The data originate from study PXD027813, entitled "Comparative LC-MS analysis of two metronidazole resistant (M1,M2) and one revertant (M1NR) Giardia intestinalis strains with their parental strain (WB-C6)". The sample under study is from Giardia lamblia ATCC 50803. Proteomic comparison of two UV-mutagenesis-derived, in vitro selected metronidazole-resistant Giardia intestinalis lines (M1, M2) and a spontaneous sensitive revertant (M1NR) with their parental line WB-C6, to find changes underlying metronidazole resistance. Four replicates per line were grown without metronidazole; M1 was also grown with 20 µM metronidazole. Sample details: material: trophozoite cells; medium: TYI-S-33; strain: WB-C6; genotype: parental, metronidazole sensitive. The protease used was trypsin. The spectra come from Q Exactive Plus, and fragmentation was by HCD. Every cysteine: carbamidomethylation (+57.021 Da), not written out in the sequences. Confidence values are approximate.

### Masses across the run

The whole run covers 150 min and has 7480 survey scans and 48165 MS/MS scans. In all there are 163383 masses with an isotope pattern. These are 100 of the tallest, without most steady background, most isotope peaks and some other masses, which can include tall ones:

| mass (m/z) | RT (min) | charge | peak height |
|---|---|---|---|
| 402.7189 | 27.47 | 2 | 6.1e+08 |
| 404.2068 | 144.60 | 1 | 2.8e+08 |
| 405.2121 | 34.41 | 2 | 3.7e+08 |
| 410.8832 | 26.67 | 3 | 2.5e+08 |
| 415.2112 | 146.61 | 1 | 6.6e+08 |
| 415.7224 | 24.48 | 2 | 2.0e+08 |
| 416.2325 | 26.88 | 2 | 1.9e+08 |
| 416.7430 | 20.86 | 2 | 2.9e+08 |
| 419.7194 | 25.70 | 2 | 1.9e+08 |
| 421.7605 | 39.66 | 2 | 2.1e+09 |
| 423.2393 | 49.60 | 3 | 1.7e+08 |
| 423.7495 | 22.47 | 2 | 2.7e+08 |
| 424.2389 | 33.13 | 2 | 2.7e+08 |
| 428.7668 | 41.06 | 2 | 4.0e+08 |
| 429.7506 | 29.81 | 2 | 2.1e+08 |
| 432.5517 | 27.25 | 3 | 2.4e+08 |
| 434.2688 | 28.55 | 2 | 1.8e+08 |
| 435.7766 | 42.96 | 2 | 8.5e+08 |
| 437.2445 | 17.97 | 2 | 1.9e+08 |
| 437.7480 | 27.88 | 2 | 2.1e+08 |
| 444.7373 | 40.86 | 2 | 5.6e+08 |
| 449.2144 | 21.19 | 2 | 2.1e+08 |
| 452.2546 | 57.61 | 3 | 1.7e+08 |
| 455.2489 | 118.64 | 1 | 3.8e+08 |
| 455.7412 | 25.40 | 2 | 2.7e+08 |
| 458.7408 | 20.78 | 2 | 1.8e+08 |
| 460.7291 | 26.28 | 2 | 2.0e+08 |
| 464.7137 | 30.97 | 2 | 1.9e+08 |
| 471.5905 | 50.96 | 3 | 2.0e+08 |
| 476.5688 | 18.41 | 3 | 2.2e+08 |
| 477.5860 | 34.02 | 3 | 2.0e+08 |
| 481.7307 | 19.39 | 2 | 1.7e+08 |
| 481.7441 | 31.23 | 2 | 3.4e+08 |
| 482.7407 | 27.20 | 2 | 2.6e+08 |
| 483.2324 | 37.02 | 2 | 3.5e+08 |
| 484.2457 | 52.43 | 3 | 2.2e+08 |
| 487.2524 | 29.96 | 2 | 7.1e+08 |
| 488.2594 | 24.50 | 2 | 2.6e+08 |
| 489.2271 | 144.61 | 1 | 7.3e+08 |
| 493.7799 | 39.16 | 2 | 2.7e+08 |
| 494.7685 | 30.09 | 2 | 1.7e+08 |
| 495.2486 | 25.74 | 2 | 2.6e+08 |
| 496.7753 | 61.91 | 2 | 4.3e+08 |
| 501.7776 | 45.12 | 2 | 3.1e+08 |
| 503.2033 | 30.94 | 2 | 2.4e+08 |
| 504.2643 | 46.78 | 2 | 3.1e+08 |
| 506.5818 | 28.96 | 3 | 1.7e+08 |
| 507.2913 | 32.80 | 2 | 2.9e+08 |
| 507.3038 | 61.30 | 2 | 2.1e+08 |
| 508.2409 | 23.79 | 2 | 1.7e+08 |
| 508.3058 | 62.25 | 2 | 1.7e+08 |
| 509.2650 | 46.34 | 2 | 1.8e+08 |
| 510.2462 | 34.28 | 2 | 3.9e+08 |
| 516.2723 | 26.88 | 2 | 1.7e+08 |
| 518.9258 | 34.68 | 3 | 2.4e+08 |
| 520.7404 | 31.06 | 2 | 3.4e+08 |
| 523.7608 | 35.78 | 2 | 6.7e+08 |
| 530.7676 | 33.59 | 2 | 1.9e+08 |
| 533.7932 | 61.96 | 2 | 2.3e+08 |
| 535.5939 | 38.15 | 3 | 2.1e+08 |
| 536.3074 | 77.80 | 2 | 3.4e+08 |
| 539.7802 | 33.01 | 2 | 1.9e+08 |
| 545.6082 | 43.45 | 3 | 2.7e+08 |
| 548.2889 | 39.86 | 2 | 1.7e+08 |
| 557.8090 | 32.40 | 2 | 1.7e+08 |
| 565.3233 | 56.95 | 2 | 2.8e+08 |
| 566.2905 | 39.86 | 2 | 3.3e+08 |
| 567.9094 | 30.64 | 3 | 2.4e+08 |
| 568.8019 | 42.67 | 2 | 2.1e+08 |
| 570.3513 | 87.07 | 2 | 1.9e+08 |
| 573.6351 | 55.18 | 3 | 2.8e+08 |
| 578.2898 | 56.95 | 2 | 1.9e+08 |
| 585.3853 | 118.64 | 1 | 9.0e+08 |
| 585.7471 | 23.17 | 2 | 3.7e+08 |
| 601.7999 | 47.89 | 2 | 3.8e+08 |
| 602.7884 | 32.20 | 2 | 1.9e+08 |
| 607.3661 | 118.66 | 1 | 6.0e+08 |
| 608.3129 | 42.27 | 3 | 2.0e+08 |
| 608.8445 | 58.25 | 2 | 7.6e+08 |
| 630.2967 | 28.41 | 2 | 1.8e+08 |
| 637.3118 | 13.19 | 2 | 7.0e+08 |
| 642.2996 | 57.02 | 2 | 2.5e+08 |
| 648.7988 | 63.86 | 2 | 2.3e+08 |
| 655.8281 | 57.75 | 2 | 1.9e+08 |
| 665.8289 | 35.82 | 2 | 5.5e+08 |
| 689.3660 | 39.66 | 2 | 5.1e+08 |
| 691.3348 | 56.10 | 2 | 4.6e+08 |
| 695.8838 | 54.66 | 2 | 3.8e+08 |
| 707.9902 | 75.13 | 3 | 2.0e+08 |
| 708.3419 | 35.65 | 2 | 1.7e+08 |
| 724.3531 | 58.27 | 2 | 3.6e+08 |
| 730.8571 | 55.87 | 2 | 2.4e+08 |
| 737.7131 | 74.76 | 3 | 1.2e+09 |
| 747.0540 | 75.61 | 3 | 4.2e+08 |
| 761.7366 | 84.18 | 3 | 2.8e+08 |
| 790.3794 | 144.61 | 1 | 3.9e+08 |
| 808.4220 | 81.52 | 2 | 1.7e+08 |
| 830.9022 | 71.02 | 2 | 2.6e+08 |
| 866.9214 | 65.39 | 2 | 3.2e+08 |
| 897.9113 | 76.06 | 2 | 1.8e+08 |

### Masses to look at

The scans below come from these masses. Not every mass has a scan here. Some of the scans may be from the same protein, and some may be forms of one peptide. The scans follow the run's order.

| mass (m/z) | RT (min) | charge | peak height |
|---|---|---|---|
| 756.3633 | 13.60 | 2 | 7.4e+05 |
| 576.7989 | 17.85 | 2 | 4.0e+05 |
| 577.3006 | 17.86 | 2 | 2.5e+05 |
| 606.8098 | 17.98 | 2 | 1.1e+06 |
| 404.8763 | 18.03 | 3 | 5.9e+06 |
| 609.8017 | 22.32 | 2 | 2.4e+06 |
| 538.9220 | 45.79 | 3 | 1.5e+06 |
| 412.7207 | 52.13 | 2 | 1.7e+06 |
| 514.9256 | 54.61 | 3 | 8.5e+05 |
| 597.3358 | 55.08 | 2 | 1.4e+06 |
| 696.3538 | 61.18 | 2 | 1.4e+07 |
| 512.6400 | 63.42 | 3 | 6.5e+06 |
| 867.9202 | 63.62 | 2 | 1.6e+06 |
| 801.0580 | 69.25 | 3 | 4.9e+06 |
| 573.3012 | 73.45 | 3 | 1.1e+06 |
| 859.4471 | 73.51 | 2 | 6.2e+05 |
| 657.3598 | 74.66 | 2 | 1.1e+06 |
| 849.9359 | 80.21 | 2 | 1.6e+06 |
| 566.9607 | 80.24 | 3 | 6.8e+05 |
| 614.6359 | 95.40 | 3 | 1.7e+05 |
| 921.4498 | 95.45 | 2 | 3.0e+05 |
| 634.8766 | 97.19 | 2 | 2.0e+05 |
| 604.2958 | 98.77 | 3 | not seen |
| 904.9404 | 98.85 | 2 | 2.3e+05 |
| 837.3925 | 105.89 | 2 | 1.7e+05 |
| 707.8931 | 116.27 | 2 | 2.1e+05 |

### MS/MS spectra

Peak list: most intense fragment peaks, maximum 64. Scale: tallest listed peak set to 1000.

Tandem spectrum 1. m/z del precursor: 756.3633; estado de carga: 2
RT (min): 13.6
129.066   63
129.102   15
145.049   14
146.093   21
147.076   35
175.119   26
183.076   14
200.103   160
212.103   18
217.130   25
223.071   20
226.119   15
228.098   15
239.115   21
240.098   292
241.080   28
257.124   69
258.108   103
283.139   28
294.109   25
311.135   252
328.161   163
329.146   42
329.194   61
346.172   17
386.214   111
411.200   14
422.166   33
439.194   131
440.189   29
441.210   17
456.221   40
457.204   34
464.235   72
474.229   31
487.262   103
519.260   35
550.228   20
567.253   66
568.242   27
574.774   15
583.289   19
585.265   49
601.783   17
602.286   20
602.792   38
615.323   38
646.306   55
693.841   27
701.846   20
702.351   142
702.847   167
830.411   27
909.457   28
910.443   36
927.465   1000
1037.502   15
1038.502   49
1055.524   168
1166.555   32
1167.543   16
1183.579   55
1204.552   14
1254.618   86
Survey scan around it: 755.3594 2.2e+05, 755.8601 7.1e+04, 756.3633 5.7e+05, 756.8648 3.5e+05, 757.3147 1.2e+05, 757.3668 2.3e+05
ID: EQAQQPQSQTGPGR [99%]
Labelled peaks: 175.12 y1; 329.19 y3; 386.21 y4; 487.26 y5; 615.32 y6; 702.35 y7; 830.41 y8; 927.47 y9; 464.24 y9^2; 1055.52 y10; 1183.58 y11; 1254.62 y12; 258.11 b2; 329.15 b3; 457.20 b4; 585.27 b5; 909.46 y9-H2O; 910.44 y9-NH3; 1037.50 y10-H2O; 1038.50 y10-NH3; 519.26 y10-H2O^2; 1166.56 y11-NH3; 583.29 y11-H2O^2; 240.10 b2-H2O; 241.08 b2-NH3; 311.14 b3-H2O; 439.19 b4-H2O; 567.25 b5-H2O; 200.10 int(QA); 212.10 int(GPG); 226.12 int(QP); 257.12 int(QQ); 328.16 int(QAQ); 441.21 int(QPQS); 456.22 int(QAQQ)

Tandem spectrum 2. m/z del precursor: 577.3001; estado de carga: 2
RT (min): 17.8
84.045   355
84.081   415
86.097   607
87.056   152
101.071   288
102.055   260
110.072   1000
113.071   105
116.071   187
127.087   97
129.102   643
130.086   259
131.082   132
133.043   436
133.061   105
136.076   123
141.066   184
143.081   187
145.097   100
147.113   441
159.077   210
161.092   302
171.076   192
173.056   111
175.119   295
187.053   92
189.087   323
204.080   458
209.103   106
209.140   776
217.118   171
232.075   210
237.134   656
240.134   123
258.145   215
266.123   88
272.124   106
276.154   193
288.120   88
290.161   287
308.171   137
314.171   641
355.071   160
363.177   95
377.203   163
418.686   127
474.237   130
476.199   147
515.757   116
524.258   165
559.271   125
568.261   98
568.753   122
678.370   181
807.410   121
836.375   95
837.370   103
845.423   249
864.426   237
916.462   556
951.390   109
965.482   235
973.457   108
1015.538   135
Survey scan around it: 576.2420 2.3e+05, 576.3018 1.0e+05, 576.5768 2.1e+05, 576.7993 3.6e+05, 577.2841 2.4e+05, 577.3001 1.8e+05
ID: HVAPLTEEEK isolated at M+1 [99%]
Labelled peaks: 147.11 y1; 276.15 y2; 845.42 y7; 916.46 y8; 1015.54 y9; 237.13 b2; 308.17 b3; 129.10 y1-H2O; 130.09 y1-NH3; 258.15 y2-H2O; 290.16 b3-H2O; 209.14 a2; 84.05 imm. E-H2O; 84.08 imm. K-NH3; 86.10 imm. L/I; 102.06 imm. E; 110.07 imm. H

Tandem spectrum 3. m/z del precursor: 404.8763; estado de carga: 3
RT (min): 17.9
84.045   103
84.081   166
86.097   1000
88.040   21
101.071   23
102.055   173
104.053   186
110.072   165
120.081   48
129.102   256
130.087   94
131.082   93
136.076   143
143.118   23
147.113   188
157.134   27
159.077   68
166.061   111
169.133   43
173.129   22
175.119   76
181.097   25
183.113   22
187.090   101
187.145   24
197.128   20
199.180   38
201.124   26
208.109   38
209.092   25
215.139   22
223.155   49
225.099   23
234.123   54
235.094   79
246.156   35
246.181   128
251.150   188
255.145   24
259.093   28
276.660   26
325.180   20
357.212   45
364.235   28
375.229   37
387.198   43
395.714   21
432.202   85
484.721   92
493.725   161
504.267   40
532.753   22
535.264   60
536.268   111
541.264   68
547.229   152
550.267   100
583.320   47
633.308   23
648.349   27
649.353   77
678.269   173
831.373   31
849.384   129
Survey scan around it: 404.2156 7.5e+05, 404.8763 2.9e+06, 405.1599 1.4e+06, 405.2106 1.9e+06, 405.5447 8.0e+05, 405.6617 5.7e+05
ID: IIHSEEEEVK [99%]
Labelled peaks: 147.11 y1; 246.18 y2; 504.27 y4; 633.31 y5; 849.38 y7; 493.73 y8^2; 550.27 y9^2; 364.24 b3; 129.10 y1-H2O; 130.09 y1-NH3; 357.21 y3-H2O; 831.37 y7-H2O; 484.72 y8-H2O^2; 541.26 y9-H2O^2; 199.18 a2; 223.16 int(IH-CO); 225.10 int(HS); 251.15 int(IH); 259.09 int(EE); 84.05 imm. E-H2O; 84.08 imm. K-NH3; 86.10 imm. L/I; 102.06 imm. E; 110.07 imm. H

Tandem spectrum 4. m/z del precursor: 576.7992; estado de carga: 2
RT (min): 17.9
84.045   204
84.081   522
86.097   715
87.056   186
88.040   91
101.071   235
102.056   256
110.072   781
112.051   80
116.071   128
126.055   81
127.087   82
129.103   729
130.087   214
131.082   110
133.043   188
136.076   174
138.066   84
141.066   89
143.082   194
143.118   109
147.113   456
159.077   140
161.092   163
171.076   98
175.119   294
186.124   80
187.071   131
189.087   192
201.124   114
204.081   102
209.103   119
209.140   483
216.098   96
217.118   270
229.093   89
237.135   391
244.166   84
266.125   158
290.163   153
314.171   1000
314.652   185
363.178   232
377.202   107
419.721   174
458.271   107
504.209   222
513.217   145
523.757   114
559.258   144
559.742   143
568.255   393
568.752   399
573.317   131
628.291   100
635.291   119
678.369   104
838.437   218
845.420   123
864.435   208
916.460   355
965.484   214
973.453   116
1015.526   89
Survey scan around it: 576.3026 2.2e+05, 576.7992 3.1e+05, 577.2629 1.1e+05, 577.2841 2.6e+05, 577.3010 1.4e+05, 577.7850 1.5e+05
ID: HVAPLTEEEK [99%]
Labelled peaks: 147.11 y1; 635.29 y5; 845.42 y7; 916.46 y8; 1015.53 y9; 237.14 b2; 129.10 y1-H2O; 130.09 y1-NH3; 290.16 b3-H2O; 209.14 a2; 84.05 imm. E-H2O; 84.08 imm. K-NH3; 86.10 imm. L/I; 102.06 imm. E; 110.07 imm. H

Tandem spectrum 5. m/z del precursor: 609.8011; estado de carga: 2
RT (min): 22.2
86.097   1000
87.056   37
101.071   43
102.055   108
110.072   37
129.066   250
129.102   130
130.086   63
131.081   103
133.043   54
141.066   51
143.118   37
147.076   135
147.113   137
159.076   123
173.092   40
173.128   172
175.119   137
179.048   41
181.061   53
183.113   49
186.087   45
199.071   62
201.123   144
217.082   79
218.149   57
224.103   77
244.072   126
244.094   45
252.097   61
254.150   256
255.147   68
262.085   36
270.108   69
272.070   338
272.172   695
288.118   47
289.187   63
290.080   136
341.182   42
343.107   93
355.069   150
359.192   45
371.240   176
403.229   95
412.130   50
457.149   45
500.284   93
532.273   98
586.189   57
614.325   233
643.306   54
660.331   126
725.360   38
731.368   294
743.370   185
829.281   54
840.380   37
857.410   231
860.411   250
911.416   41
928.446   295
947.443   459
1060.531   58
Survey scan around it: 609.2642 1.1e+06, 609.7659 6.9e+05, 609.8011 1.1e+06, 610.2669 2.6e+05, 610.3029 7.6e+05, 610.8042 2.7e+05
ID: ASLSEAQENAAK [99%]
Labelled peaks: 147.11 y1; 218.15 y2; 289.19 y3; 403.23 y4; 532.27 y5; 660.33 y6; 731.37 y7; 860.41 y8; 947.44 y9; 1060.53 y10; 159.08 b2; 359.19 b4; 129.10 y1-H2O; 130.09 y1-NH3; 201.12 y2-NH3; 643.31 y6-NH3; 141.07 b2-H2O; 254.15 b3-H2O; 341.18 b4-H2O; 131.08 a2; 186.09 int(NA); 199.07 int(SE-H2O); 217.08 int(SE); 244.09 int(EN); 270.11 int(SEA-H2O); 288.12 int(SEA); 86.10 imm. L/I; 87.06 imm. N; 101.07 imm. Q; 102.06 imm. E
Further peaks fit a co-eluting peptide: ECANENEVPR/2 at m/z 609.26, with 175.12 y1; 272.17 y2; 290.08 b2; 371.24 y3; 500.28 y4; 614.33 y5; 743.37 y6; 857.41 y7; 928.45 y8

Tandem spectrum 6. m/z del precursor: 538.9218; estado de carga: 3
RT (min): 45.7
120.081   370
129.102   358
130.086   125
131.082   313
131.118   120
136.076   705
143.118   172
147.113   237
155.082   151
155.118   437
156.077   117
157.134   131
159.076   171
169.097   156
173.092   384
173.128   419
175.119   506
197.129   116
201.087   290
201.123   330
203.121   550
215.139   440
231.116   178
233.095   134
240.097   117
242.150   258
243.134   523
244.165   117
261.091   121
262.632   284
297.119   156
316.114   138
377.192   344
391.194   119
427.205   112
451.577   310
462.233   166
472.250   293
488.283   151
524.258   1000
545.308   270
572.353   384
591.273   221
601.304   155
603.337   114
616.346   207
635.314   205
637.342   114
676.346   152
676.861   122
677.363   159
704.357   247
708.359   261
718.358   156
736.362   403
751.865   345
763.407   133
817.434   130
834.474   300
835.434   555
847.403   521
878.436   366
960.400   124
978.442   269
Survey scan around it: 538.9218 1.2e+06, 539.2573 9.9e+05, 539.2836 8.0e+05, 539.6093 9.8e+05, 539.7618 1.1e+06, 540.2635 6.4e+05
ID: QQGLYDSDALPHDR [90%]
Labelled peaks: 175.12 y1; 427.21 y3; 524.26 y4; 262.63 y4^2; 637.34 y5; 240.10 b2-NH3; 297.12 b3-NH3; 960.40 b9-H2O; 136.08 imm. Y

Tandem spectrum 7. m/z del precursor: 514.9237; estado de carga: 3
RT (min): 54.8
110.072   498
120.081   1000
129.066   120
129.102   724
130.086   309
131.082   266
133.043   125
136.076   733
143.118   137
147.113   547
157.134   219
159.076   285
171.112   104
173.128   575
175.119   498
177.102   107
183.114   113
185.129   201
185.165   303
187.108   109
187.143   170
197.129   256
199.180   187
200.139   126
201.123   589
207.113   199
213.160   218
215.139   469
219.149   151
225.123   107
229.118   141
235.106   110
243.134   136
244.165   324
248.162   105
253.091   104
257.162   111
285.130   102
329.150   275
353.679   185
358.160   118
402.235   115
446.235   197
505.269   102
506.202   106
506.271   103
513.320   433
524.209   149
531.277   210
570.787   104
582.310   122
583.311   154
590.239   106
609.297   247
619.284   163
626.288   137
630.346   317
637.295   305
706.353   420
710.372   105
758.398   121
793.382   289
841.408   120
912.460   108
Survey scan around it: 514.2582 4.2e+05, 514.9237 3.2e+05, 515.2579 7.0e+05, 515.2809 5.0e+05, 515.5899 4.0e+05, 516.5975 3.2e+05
ID: HDSPSIISPYVGDR [99%]
Labelled peaks: 175.12 y1; 446.24 y4; 609.30 y5; 706.35 y6; 353.68 y6^2; 793.38 y7; 253.09 b2; 524.21 b5; 637.30 b6; 506.20 b5-H2O; 619.28 b6-H2O; 110.07 imm. H; 136.08 imm. Y

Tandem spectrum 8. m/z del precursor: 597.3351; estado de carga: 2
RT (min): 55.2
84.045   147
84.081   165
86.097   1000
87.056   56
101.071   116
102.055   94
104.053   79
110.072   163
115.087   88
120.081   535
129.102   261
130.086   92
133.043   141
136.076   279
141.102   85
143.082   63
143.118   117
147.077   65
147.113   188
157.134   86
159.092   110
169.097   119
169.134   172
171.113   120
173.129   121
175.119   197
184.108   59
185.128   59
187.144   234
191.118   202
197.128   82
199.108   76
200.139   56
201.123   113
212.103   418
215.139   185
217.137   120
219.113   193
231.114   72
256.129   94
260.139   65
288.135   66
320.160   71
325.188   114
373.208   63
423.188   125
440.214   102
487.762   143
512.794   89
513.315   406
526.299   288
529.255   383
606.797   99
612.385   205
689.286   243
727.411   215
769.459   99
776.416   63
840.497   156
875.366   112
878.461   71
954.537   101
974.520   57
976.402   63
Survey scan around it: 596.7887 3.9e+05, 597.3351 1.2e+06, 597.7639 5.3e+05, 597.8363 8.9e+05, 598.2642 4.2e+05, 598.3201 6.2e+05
ID: AAPNLDVPLQR [99%]
Labelled peaks: 175.12 y1; 513.32 y4; 612.39 y5; 727.41 y6; 840.50 y7; 954.54 y8; 526.30 y9^2; 143.08 b2; 115.09 a2; 325.19 int(PNL); 440.21 int(PNLD); 84.05 imm. Q-NH3; 86.10 imm. L/I; 87.06 imm. N; 101.07 imm. Q
Further peaks fit a co-eluting peptide: FATWCPPCR/2 at m/z 597.76, with 219.11 b2; 320.16 b3; 529.26 y4; 689.29 y5; 875.37 y6

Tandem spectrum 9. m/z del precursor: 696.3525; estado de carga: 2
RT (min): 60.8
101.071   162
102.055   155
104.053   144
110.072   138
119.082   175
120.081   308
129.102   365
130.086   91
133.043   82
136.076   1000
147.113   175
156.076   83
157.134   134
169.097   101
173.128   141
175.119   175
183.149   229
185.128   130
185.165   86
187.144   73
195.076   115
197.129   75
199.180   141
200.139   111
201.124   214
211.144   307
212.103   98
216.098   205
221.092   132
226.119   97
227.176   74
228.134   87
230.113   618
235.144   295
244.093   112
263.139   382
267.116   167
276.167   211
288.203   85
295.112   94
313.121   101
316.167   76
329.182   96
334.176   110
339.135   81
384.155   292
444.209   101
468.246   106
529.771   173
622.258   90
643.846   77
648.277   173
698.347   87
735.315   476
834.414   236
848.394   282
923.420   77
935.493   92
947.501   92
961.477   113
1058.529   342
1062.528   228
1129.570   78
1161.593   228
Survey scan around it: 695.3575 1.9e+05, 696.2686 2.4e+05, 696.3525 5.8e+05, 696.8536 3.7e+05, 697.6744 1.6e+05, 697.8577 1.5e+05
ID: VYAPLISPCDTR [99%]
Labelled peaks: 175.12 y1; 276.17 y2; 648.28 y5; 735.32 y6; 848.39 y7; 961.48 y8; 1058.53 y9; 529.77 y9^2; 1129.57 y10; 263.14 b2; 334.18 b3; 316.17 b3-H2O; 235.14 a2; 133.04 imm. C(cam); 136.08 imm. Y
Further peaks fit a co-eluting peptide: TQVDIVLECTGR/2 at m/z 695.85, with 230.11 b2; 329.18 b3; 444.21 b4; 622.26 y5; 834.41 y7; 947.50 y8; 1062.53 y9; 1161.59 y10

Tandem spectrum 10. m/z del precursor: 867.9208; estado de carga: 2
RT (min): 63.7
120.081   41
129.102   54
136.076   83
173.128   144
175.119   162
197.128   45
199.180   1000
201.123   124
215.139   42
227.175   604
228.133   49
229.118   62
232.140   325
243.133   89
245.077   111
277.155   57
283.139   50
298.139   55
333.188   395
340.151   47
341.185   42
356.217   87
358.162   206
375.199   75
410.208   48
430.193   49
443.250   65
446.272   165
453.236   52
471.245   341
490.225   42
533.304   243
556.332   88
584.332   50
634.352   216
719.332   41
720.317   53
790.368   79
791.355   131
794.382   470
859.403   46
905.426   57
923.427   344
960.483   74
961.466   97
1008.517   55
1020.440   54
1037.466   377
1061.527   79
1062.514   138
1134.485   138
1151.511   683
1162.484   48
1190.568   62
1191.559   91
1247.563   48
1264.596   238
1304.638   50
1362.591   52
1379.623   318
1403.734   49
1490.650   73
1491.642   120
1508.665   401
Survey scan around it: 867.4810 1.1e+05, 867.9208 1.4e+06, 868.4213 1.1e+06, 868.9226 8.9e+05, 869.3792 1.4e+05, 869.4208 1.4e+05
ID: LIEDLNNECTSLTGR [99%]
Labelled peaks: 175.12 y1; 232.14 y2; 333.19 y3; 446.27 y4; 533.30 y5; 634.35 y6; 794.38 y7; 923.43 y8; 1037.47 y9; 1151.51 y10; 1264.60 y11; 1379.62 y12; 1508.67 y13; 227.18 b2; 356.22 b3; 471.25 b4; 584.33 b5; 1020.44 y9-NH3; 1134.49 y10-NH3; 1247.56 y11-NH3; 1362.59 y12-NH3; 1490.65 y13-H2O; 1491.64 y13-NH3; 453.24 b4-H2O; 199.18 a2; 443.25 a4; 556.33 a5; 859.40 precursor-NH3^2; 173.13 int(SL-CO); 197.13 int(LT-H2O); 201.12 int(SL); 215.14 int(LT); 228.13 int(LN); 229.12 int(DL); 243.13 int(IE); 245.08 int(ED); 340.15 int(IED-H2O); 358.16 int(IED)

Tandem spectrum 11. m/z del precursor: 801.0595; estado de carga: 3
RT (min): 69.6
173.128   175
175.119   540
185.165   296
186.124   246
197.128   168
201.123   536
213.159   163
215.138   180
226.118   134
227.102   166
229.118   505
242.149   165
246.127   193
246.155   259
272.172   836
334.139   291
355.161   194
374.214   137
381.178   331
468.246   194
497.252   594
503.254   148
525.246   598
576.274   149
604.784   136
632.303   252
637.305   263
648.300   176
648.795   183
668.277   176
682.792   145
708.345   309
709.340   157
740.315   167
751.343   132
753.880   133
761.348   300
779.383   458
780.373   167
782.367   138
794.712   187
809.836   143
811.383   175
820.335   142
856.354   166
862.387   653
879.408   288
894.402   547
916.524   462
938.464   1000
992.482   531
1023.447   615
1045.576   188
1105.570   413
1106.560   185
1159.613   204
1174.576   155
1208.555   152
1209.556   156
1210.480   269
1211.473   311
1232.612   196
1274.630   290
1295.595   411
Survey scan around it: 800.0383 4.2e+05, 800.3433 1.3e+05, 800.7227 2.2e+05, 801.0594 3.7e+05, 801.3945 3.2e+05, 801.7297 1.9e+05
ID: unknown

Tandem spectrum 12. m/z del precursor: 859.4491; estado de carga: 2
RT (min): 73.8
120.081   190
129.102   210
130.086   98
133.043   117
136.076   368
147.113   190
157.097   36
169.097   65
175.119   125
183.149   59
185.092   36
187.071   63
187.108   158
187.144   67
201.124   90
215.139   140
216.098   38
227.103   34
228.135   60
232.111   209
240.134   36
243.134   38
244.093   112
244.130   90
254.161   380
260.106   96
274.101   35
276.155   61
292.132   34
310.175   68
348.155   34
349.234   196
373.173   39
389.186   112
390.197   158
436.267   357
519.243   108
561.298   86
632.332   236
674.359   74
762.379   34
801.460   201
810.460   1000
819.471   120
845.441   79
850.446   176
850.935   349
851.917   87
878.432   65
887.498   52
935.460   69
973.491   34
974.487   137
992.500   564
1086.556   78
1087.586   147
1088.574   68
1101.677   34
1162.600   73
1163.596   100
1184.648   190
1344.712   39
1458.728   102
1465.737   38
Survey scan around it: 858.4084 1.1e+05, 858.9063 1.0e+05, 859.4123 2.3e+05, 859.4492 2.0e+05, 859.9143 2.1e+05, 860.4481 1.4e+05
ID: RPLS[+79.9663]PTVAAIIENEK [85%]; none of these [15%]
Labelled peaks: 147.11 y1; 276.16 y2; 390.20 y3; 519.24 y4; 632.33 y5; 887.50 y8; 1087.59 y10; 1184.65 y11; 254.16 b2; 973.49 b9; 1086.56 b10; 129.10 y1-H2O; 130.09 y1-NH3; 373.17 y3-NH3; 349.23 b3-H2O; 436.27 b4-H3PO4; 1101.68 b11-H3PO4; 810.46 precursor-H3PO4^2; 850.45 precursor-H2O^2; 850.94 precursor-NH3^2; 201.12 int(TV); 215.14 int(IE-CO); 216.10 int(EN-CO); 243.13 int(IE); 244.09 int(EN)

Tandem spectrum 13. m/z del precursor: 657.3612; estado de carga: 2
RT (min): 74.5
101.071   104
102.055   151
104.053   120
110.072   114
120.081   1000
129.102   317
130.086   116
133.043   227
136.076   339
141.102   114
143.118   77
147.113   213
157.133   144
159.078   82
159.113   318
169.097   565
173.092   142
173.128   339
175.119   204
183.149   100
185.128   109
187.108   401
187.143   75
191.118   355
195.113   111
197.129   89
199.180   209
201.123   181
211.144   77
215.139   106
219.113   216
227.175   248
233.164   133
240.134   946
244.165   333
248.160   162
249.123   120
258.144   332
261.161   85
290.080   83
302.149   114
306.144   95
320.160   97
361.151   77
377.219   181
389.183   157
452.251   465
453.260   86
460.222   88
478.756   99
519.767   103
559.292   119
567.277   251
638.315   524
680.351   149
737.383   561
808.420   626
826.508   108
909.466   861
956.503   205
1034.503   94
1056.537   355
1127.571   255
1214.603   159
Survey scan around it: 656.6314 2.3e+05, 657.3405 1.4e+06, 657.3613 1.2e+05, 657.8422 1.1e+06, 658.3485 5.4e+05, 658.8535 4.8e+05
ID: LLMPLEGGLQDK [40%]; none of these [60%]
Labelled peaks: 147.11 y1; 956.50 y9; 478.76 y9^2; 227.18 b2; 129.10 y1-H2O; 130.09 y1-NH3; 199.18 a2; 101.07 imm. Q; 102.06 imm. E; 104.05 imm. M

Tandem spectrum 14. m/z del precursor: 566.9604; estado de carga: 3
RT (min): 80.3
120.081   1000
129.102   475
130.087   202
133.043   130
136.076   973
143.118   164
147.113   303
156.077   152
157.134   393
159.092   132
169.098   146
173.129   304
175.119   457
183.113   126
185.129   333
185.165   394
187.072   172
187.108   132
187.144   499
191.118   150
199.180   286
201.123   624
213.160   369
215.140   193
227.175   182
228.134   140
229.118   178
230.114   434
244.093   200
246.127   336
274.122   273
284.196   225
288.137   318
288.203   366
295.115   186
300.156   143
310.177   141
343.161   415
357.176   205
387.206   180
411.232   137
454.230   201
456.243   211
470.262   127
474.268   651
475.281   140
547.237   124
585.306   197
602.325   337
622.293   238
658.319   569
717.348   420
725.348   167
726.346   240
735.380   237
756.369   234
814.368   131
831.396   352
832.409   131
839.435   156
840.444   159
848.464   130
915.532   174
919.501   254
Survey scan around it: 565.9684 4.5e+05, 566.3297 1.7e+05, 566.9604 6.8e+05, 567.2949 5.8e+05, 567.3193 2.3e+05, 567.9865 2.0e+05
ID: VDQLLADLNDQGELR [99%]
Labelled peaks: 175.12 y1; 288.20 y2; 474.27 y4; 602.33 y5; 717.35 y6; 831.40 y7; 343.16 b3; 456.24 b4; 814.37 y7-NH3; 187.11 a2; 300.16 int(LAD); 357.18 int(DQL); 470.26 int(DQLL)

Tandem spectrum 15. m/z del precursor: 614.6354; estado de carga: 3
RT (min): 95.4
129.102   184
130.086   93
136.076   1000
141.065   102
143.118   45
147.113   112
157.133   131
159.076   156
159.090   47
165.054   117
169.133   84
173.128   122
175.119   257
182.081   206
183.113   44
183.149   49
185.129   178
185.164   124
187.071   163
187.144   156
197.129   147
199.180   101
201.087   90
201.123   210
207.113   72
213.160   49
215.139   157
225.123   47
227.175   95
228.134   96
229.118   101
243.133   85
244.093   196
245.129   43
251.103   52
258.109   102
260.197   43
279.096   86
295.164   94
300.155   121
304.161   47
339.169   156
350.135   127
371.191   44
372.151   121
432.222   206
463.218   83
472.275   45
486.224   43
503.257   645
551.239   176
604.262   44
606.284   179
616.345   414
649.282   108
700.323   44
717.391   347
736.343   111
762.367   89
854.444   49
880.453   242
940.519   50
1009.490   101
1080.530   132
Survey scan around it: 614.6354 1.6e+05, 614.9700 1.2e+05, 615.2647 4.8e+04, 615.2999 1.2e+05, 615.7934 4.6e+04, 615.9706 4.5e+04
ID: ADYDALLAEYTLAQER [99%]
Labelled peaks: 175.12 y1; 304.16 y2; 432.22 y3; 503.26 y4; 616.35 y5; 717.39 y6; 880.45 y7; 1009.49 y8; 1080.53 y9; 187.07 b2; 350.14 b3; 649.28 b6; 762.37 b7; 159.08 a2; 157.13 int(AL-CO); 185.13 int(AL); 187.14 int(TL-CO); 197.13 int(TL-H2O); 199.18 int(LL-CO); 201.09 int(AE); 215.14 int(TL); 227.18 int(LL); 251.10 int(DY-CO); 258.11 int(QE); 279.10 int(DY); 300.16 int(DAL); 463.22 int(YDAL); 136.08 imm. Y

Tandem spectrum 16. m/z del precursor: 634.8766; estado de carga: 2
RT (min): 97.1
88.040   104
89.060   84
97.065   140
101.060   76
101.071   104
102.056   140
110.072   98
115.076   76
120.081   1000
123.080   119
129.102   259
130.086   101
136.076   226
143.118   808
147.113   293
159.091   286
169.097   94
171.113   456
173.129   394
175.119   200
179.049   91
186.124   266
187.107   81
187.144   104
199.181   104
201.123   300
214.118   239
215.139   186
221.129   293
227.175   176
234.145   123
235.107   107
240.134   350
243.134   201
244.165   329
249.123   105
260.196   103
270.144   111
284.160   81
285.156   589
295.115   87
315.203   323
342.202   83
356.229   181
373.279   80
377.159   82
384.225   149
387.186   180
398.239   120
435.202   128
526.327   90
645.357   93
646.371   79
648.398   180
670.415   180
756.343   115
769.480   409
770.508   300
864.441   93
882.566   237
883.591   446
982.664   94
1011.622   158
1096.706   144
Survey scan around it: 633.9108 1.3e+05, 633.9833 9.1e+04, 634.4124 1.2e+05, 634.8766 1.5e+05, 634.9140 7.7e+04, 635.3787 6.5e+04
ID: GSLEIVELLAPK [99%]
Labelled peaks: 147.11 y1; 244.17 y2; 315.20 y3; 670.42 y6; 769.48 y7; 882.57 y8; 1011.62 y9; 387.19 b4; 129.10 y1-H2O; 130.09 y1-NH3; 240.13 b3-H2O; 102.06 imm. E
Further peaks fit a co-eluting peptide: AVNVINGLLLLK/2 at m/z 633.91, with 171.11 b2; 260.20 y2; 285.16 b3; 373.28 y3; 384.23 b4; 982.66 y9; 1096.71 y10

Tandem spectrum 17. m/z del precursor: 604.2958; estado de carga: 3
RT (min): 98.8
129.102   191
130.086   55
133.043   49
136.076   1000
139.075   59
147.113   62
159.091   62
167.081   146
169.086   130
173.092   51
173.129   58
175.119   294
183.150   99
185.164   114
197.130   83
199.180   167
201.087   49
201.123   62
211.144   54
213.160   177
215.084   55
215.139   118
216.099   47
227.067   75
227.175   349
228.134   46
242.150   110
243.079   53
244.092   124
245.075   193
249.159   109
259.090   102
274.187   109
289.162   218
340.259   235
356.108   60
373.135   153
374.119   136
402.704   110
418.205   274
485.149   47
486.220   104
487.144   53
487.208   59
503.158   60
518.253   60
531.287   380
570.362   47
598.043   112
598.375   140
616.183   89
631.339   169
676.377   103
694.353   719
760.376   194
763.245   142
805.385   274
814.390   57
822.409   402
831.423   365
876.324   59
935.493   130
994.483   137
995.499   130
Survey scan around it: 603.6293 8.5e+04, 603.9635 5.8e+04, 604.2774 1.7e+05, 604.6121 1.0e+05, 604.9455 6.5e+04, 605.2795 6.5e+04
ID: DQEISQLYAELDEVR isolated at M+3 [98%]
Labelled peaks: 175.12 y1; 274.19 y2; 518.25 y4; 631.34 y5; 760.38 y6; 831.42 y7; 994.48 y8; 244.09 b2; 373.14 b3; 486.22 b4; 814.39 b7; 227.07 b2-NH3; 356.11 b3-NH3; 216.10 a2; 136.08 imm. Y

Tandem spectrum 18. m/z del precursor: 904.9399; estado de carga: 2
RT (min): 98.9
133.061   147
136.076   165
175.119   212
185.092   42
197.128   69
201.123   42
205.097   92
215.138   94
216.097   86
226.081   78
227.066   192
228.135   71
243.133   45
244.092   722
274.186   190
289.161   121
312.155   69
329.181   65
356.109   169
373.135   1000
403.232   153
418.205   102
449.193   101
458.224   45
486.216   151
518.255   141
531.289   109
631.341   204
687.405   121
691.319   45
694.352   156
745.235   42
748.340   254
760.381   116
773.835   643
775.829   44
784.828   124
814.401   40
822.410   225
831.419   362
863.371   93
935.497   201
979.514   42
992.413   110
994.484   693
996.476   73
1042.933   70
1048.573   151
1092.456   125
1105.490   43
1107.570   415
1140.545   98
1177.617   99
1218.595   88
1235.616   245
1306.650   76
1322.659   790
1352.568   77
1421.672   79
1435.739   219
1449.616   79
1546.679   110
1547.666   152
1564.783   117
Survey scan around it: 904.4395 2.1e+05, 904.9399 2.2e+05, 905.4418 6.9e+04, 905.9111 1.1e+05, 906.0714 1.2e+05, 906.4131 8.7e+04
ID: DQEISQLYAELDEVR isolated at M+1 [99%]
Labelled peaks: 175.12 y1; 274.19 y2; 403.23 y3; 518.26 y4; 631.34 y5; 760.38 y6; 831.42 y7; 994.48 y8; 1107.57 y9; 1235.62 y10; 1322.66 y11; 1435.74 y12; 1564.78 y13; 244.09 b2; 373.14 b3; 486.22 b4; 814.40 b7; 1218.60 y10-NH3; 226.08 b2-H2O; 227.07 b2-NH3; 356.11 b3-NH3; 216.10 a2; 458.22 a4; 201.12 int(IS); 215.14 int(EI-CO); 243.13 int(EI); 329.18 int(ISQ); 136.08 imm. Y

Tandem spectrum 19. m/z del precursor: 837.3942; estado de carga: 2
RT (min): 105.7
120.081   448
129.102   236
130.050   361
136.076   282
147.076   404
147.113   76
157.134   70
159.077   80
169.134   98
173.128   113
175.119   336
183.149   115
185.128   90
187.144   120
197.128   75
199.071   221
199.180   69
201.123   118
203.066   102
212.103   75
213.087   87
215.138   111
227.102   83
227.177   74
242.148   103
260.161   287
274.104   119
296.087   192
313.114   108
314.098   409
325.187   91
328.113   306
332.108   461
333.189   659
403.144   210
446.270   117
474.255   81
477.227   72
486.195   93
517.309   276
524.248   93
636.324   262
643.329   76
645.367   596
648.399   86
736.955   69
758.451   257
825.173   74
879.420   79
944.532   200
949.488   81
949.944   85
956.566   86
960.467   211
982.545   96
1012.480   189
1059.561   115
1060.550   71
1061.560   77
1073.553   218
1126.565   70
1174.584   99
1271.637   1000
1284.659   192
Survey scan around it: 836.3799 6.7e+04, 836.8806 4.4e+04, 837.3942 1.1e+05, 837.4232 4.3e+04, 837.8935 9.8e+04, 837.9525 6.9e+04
ID: [+42.0106]-SSDAPDDWIQAISAR [99%]
Labelled peaks: 175.12 y1; 333.19 y3; 446.27 y4; 517.31 y5; 645.37 y6; 758.45 y7; 944.53 y8; 1059.56 y9; 1174.58 y10; 1271.64 y11; 636.32 y11^2; 130.05 b1; 332.11 b3; 403.14 b4; 199.07 b2-H2O; 314.10 b3-H2O; 157.13 int(AI-CO); 159.08 int(SA); 173.13 int(IS-CO); 185.13 int(AI); 201.12 int(IS); 203.07 int(SD); 213.09 int(PD); 242.15 int(IQ); 274.10 int(SDA); 328.11 int(PDD)

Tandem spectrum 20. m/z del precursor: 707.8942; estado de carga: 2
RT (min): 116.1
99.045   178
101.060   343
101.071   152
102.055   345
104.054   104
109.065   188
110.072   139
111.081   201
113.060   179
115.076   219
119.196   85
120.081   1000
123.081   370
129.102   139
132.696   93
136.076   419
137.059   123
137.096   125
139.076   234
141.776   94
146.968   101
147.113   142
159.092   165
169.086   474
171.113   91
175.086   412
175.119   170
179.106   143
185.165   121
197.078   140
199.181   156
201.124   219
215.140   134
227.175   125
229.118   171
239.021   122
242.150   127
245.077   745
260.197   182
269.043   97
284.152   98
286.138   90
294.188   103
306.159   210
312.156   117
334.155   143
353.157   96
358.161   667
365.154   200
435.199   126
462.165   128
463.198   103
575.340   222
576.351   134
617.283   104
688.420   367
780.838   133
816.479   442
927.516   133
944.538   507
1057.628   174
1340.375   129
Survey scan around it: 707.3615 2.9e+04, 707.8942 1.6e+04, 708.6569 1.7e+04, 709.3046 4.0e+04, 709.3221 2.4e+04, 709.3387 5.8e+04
ID: EDLLQQLSEVLK [99%]
Labelled peaks: 147.11 y1; 260.20 y2; 575.34 y5; 688.42 y6; 816.48 y7; 944.54 y8; 1057.63 y9; 245.08 b2; 358.16 b3; 129.10 y1-H2O; 927.52 y8-NH3; 102.06 a1; 101.07 imm. Q

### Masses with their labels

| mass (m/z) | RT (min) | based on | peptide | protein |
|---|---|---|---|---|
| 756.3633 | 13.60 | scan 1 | EQAQQPQSQTGPGR | Ankyrin repeat protein 1 (A8BKY2) |
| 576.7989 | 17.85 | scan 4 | HVAPLTEEEK | Uncharacterized protein (A8BKI2) |
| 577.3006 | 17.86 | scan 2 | HVAPLTEEEK isolated at M+1 | Uncharacterized protein (A8BKI2) |
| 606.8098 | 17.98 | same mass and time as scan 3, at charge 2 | IIHSEEEEVK | Uncharacterized protein (A8BKI2) |
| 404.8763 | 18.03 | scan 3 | IIHSEEEEVK | Uncharacterized protein (A8BKI2) |
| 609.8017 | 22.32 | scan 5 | ASLSEAQENAAK | Ankyrin repeat protein 1 (A8BKY2) |
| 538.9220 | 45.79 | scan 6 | QQGLYDSDALPHDR | Uncharacterized protein (A8BKI2) |
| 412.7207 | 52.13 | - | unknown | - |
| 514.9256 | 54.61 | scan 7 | HDSPSIISPYVGDR | Ankyrin repeat protein 1 (A8BKY2) |
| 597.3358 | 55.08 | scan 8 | AAPNLDVPLQR | Uncharacterized protein (A8BKI2) |
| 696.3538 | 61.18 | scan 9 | VYAPLISPCDTR | Ankyrin repeat protein 1 (A8BKY2) |
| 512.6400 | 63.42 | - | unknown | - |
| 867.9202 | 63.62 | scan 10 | LIEDLNNECTSLTGR | Ankyrin repeat protein 1 (A8BKY2) |
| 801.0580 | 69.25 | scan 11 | unknown | - |
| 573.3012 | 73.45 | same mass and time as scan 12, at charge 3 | RPLS[+79.9663]PTVAAIIENEK | Uncharacterized protein (A8BKI2) |
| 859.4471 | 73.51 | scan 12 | RPLS[+79.9663]PTVAAIIENEK | Uncharacterized protein (A8BKI2) |
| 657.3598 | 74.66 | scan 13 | LLMPLEGGLQDK (only a guess) | Ankyrin repeat protein 1 (A8BKY2), if the peptide is right |
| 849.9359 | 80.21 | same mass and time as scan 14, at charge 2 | VDQLLADLNDQGELR | Ankyrin repeat protein 1 (A8BKY2) |
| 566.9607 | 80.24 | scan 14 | VDQLLADLNDQGELR | Ankyrin repeat protein 1 (A8BKY2) |
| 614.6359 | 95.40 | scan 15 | ADYDALLAEYTLAQER | Ankyrin repeat protein 1 (A8BKY2) |
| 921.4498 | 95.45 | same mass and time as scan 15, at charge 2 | ADYDALLAEYTLAQER | Ankyrin repeat protein 1 (A8BKY2) |
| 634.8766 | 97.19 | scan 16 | GSLEIVELLAPK | Ankyrin repeat protein 1 (A8BKY2) |
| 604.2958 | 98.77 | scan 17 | DQEISQLYAELDEVR isolated at M+3 | Ankyrin repeat protein 1 (A8BKY2) |
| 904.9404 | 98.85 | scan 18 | DQEISQLYAELDEVR isolated at M+1 | Ankyrin repeat protein 1 (A8BKY2) |
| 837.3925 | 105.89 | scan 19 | [+42.0106]-SSDAPDDWIQAISAR | Ankyrin repeat protein 1 (A8BKY2) |
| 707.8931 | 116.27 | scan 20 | EDLLQQLSEVLK | Ankyrin repeat protein 1 (A8BKY2) |

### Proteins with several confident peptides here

- Scans 1, 5, 7, 9, 10, 14, 15, 16, 17, 18, 19 and 20: 11 peptides of Ankyrin repeat protein 1 (GL50803_0010219, A8BKY2). These scans cover residues 2-16, 47-58, 344-355, 568-582, 646-661, 717-728, 923-934, 945-974, 1077-1090 and 1117-1130 of its 1430 residues. Scan 13 may belong here too.
- Scans 2, 3, 4, 6, 8 and 12: 5 peptides of Uncharacterized protein (GL50803_0013133, A8BKI2). These scans cover residues 115-124, 216-229, 438-447, 463-477 and 491-501 of its 526 residues.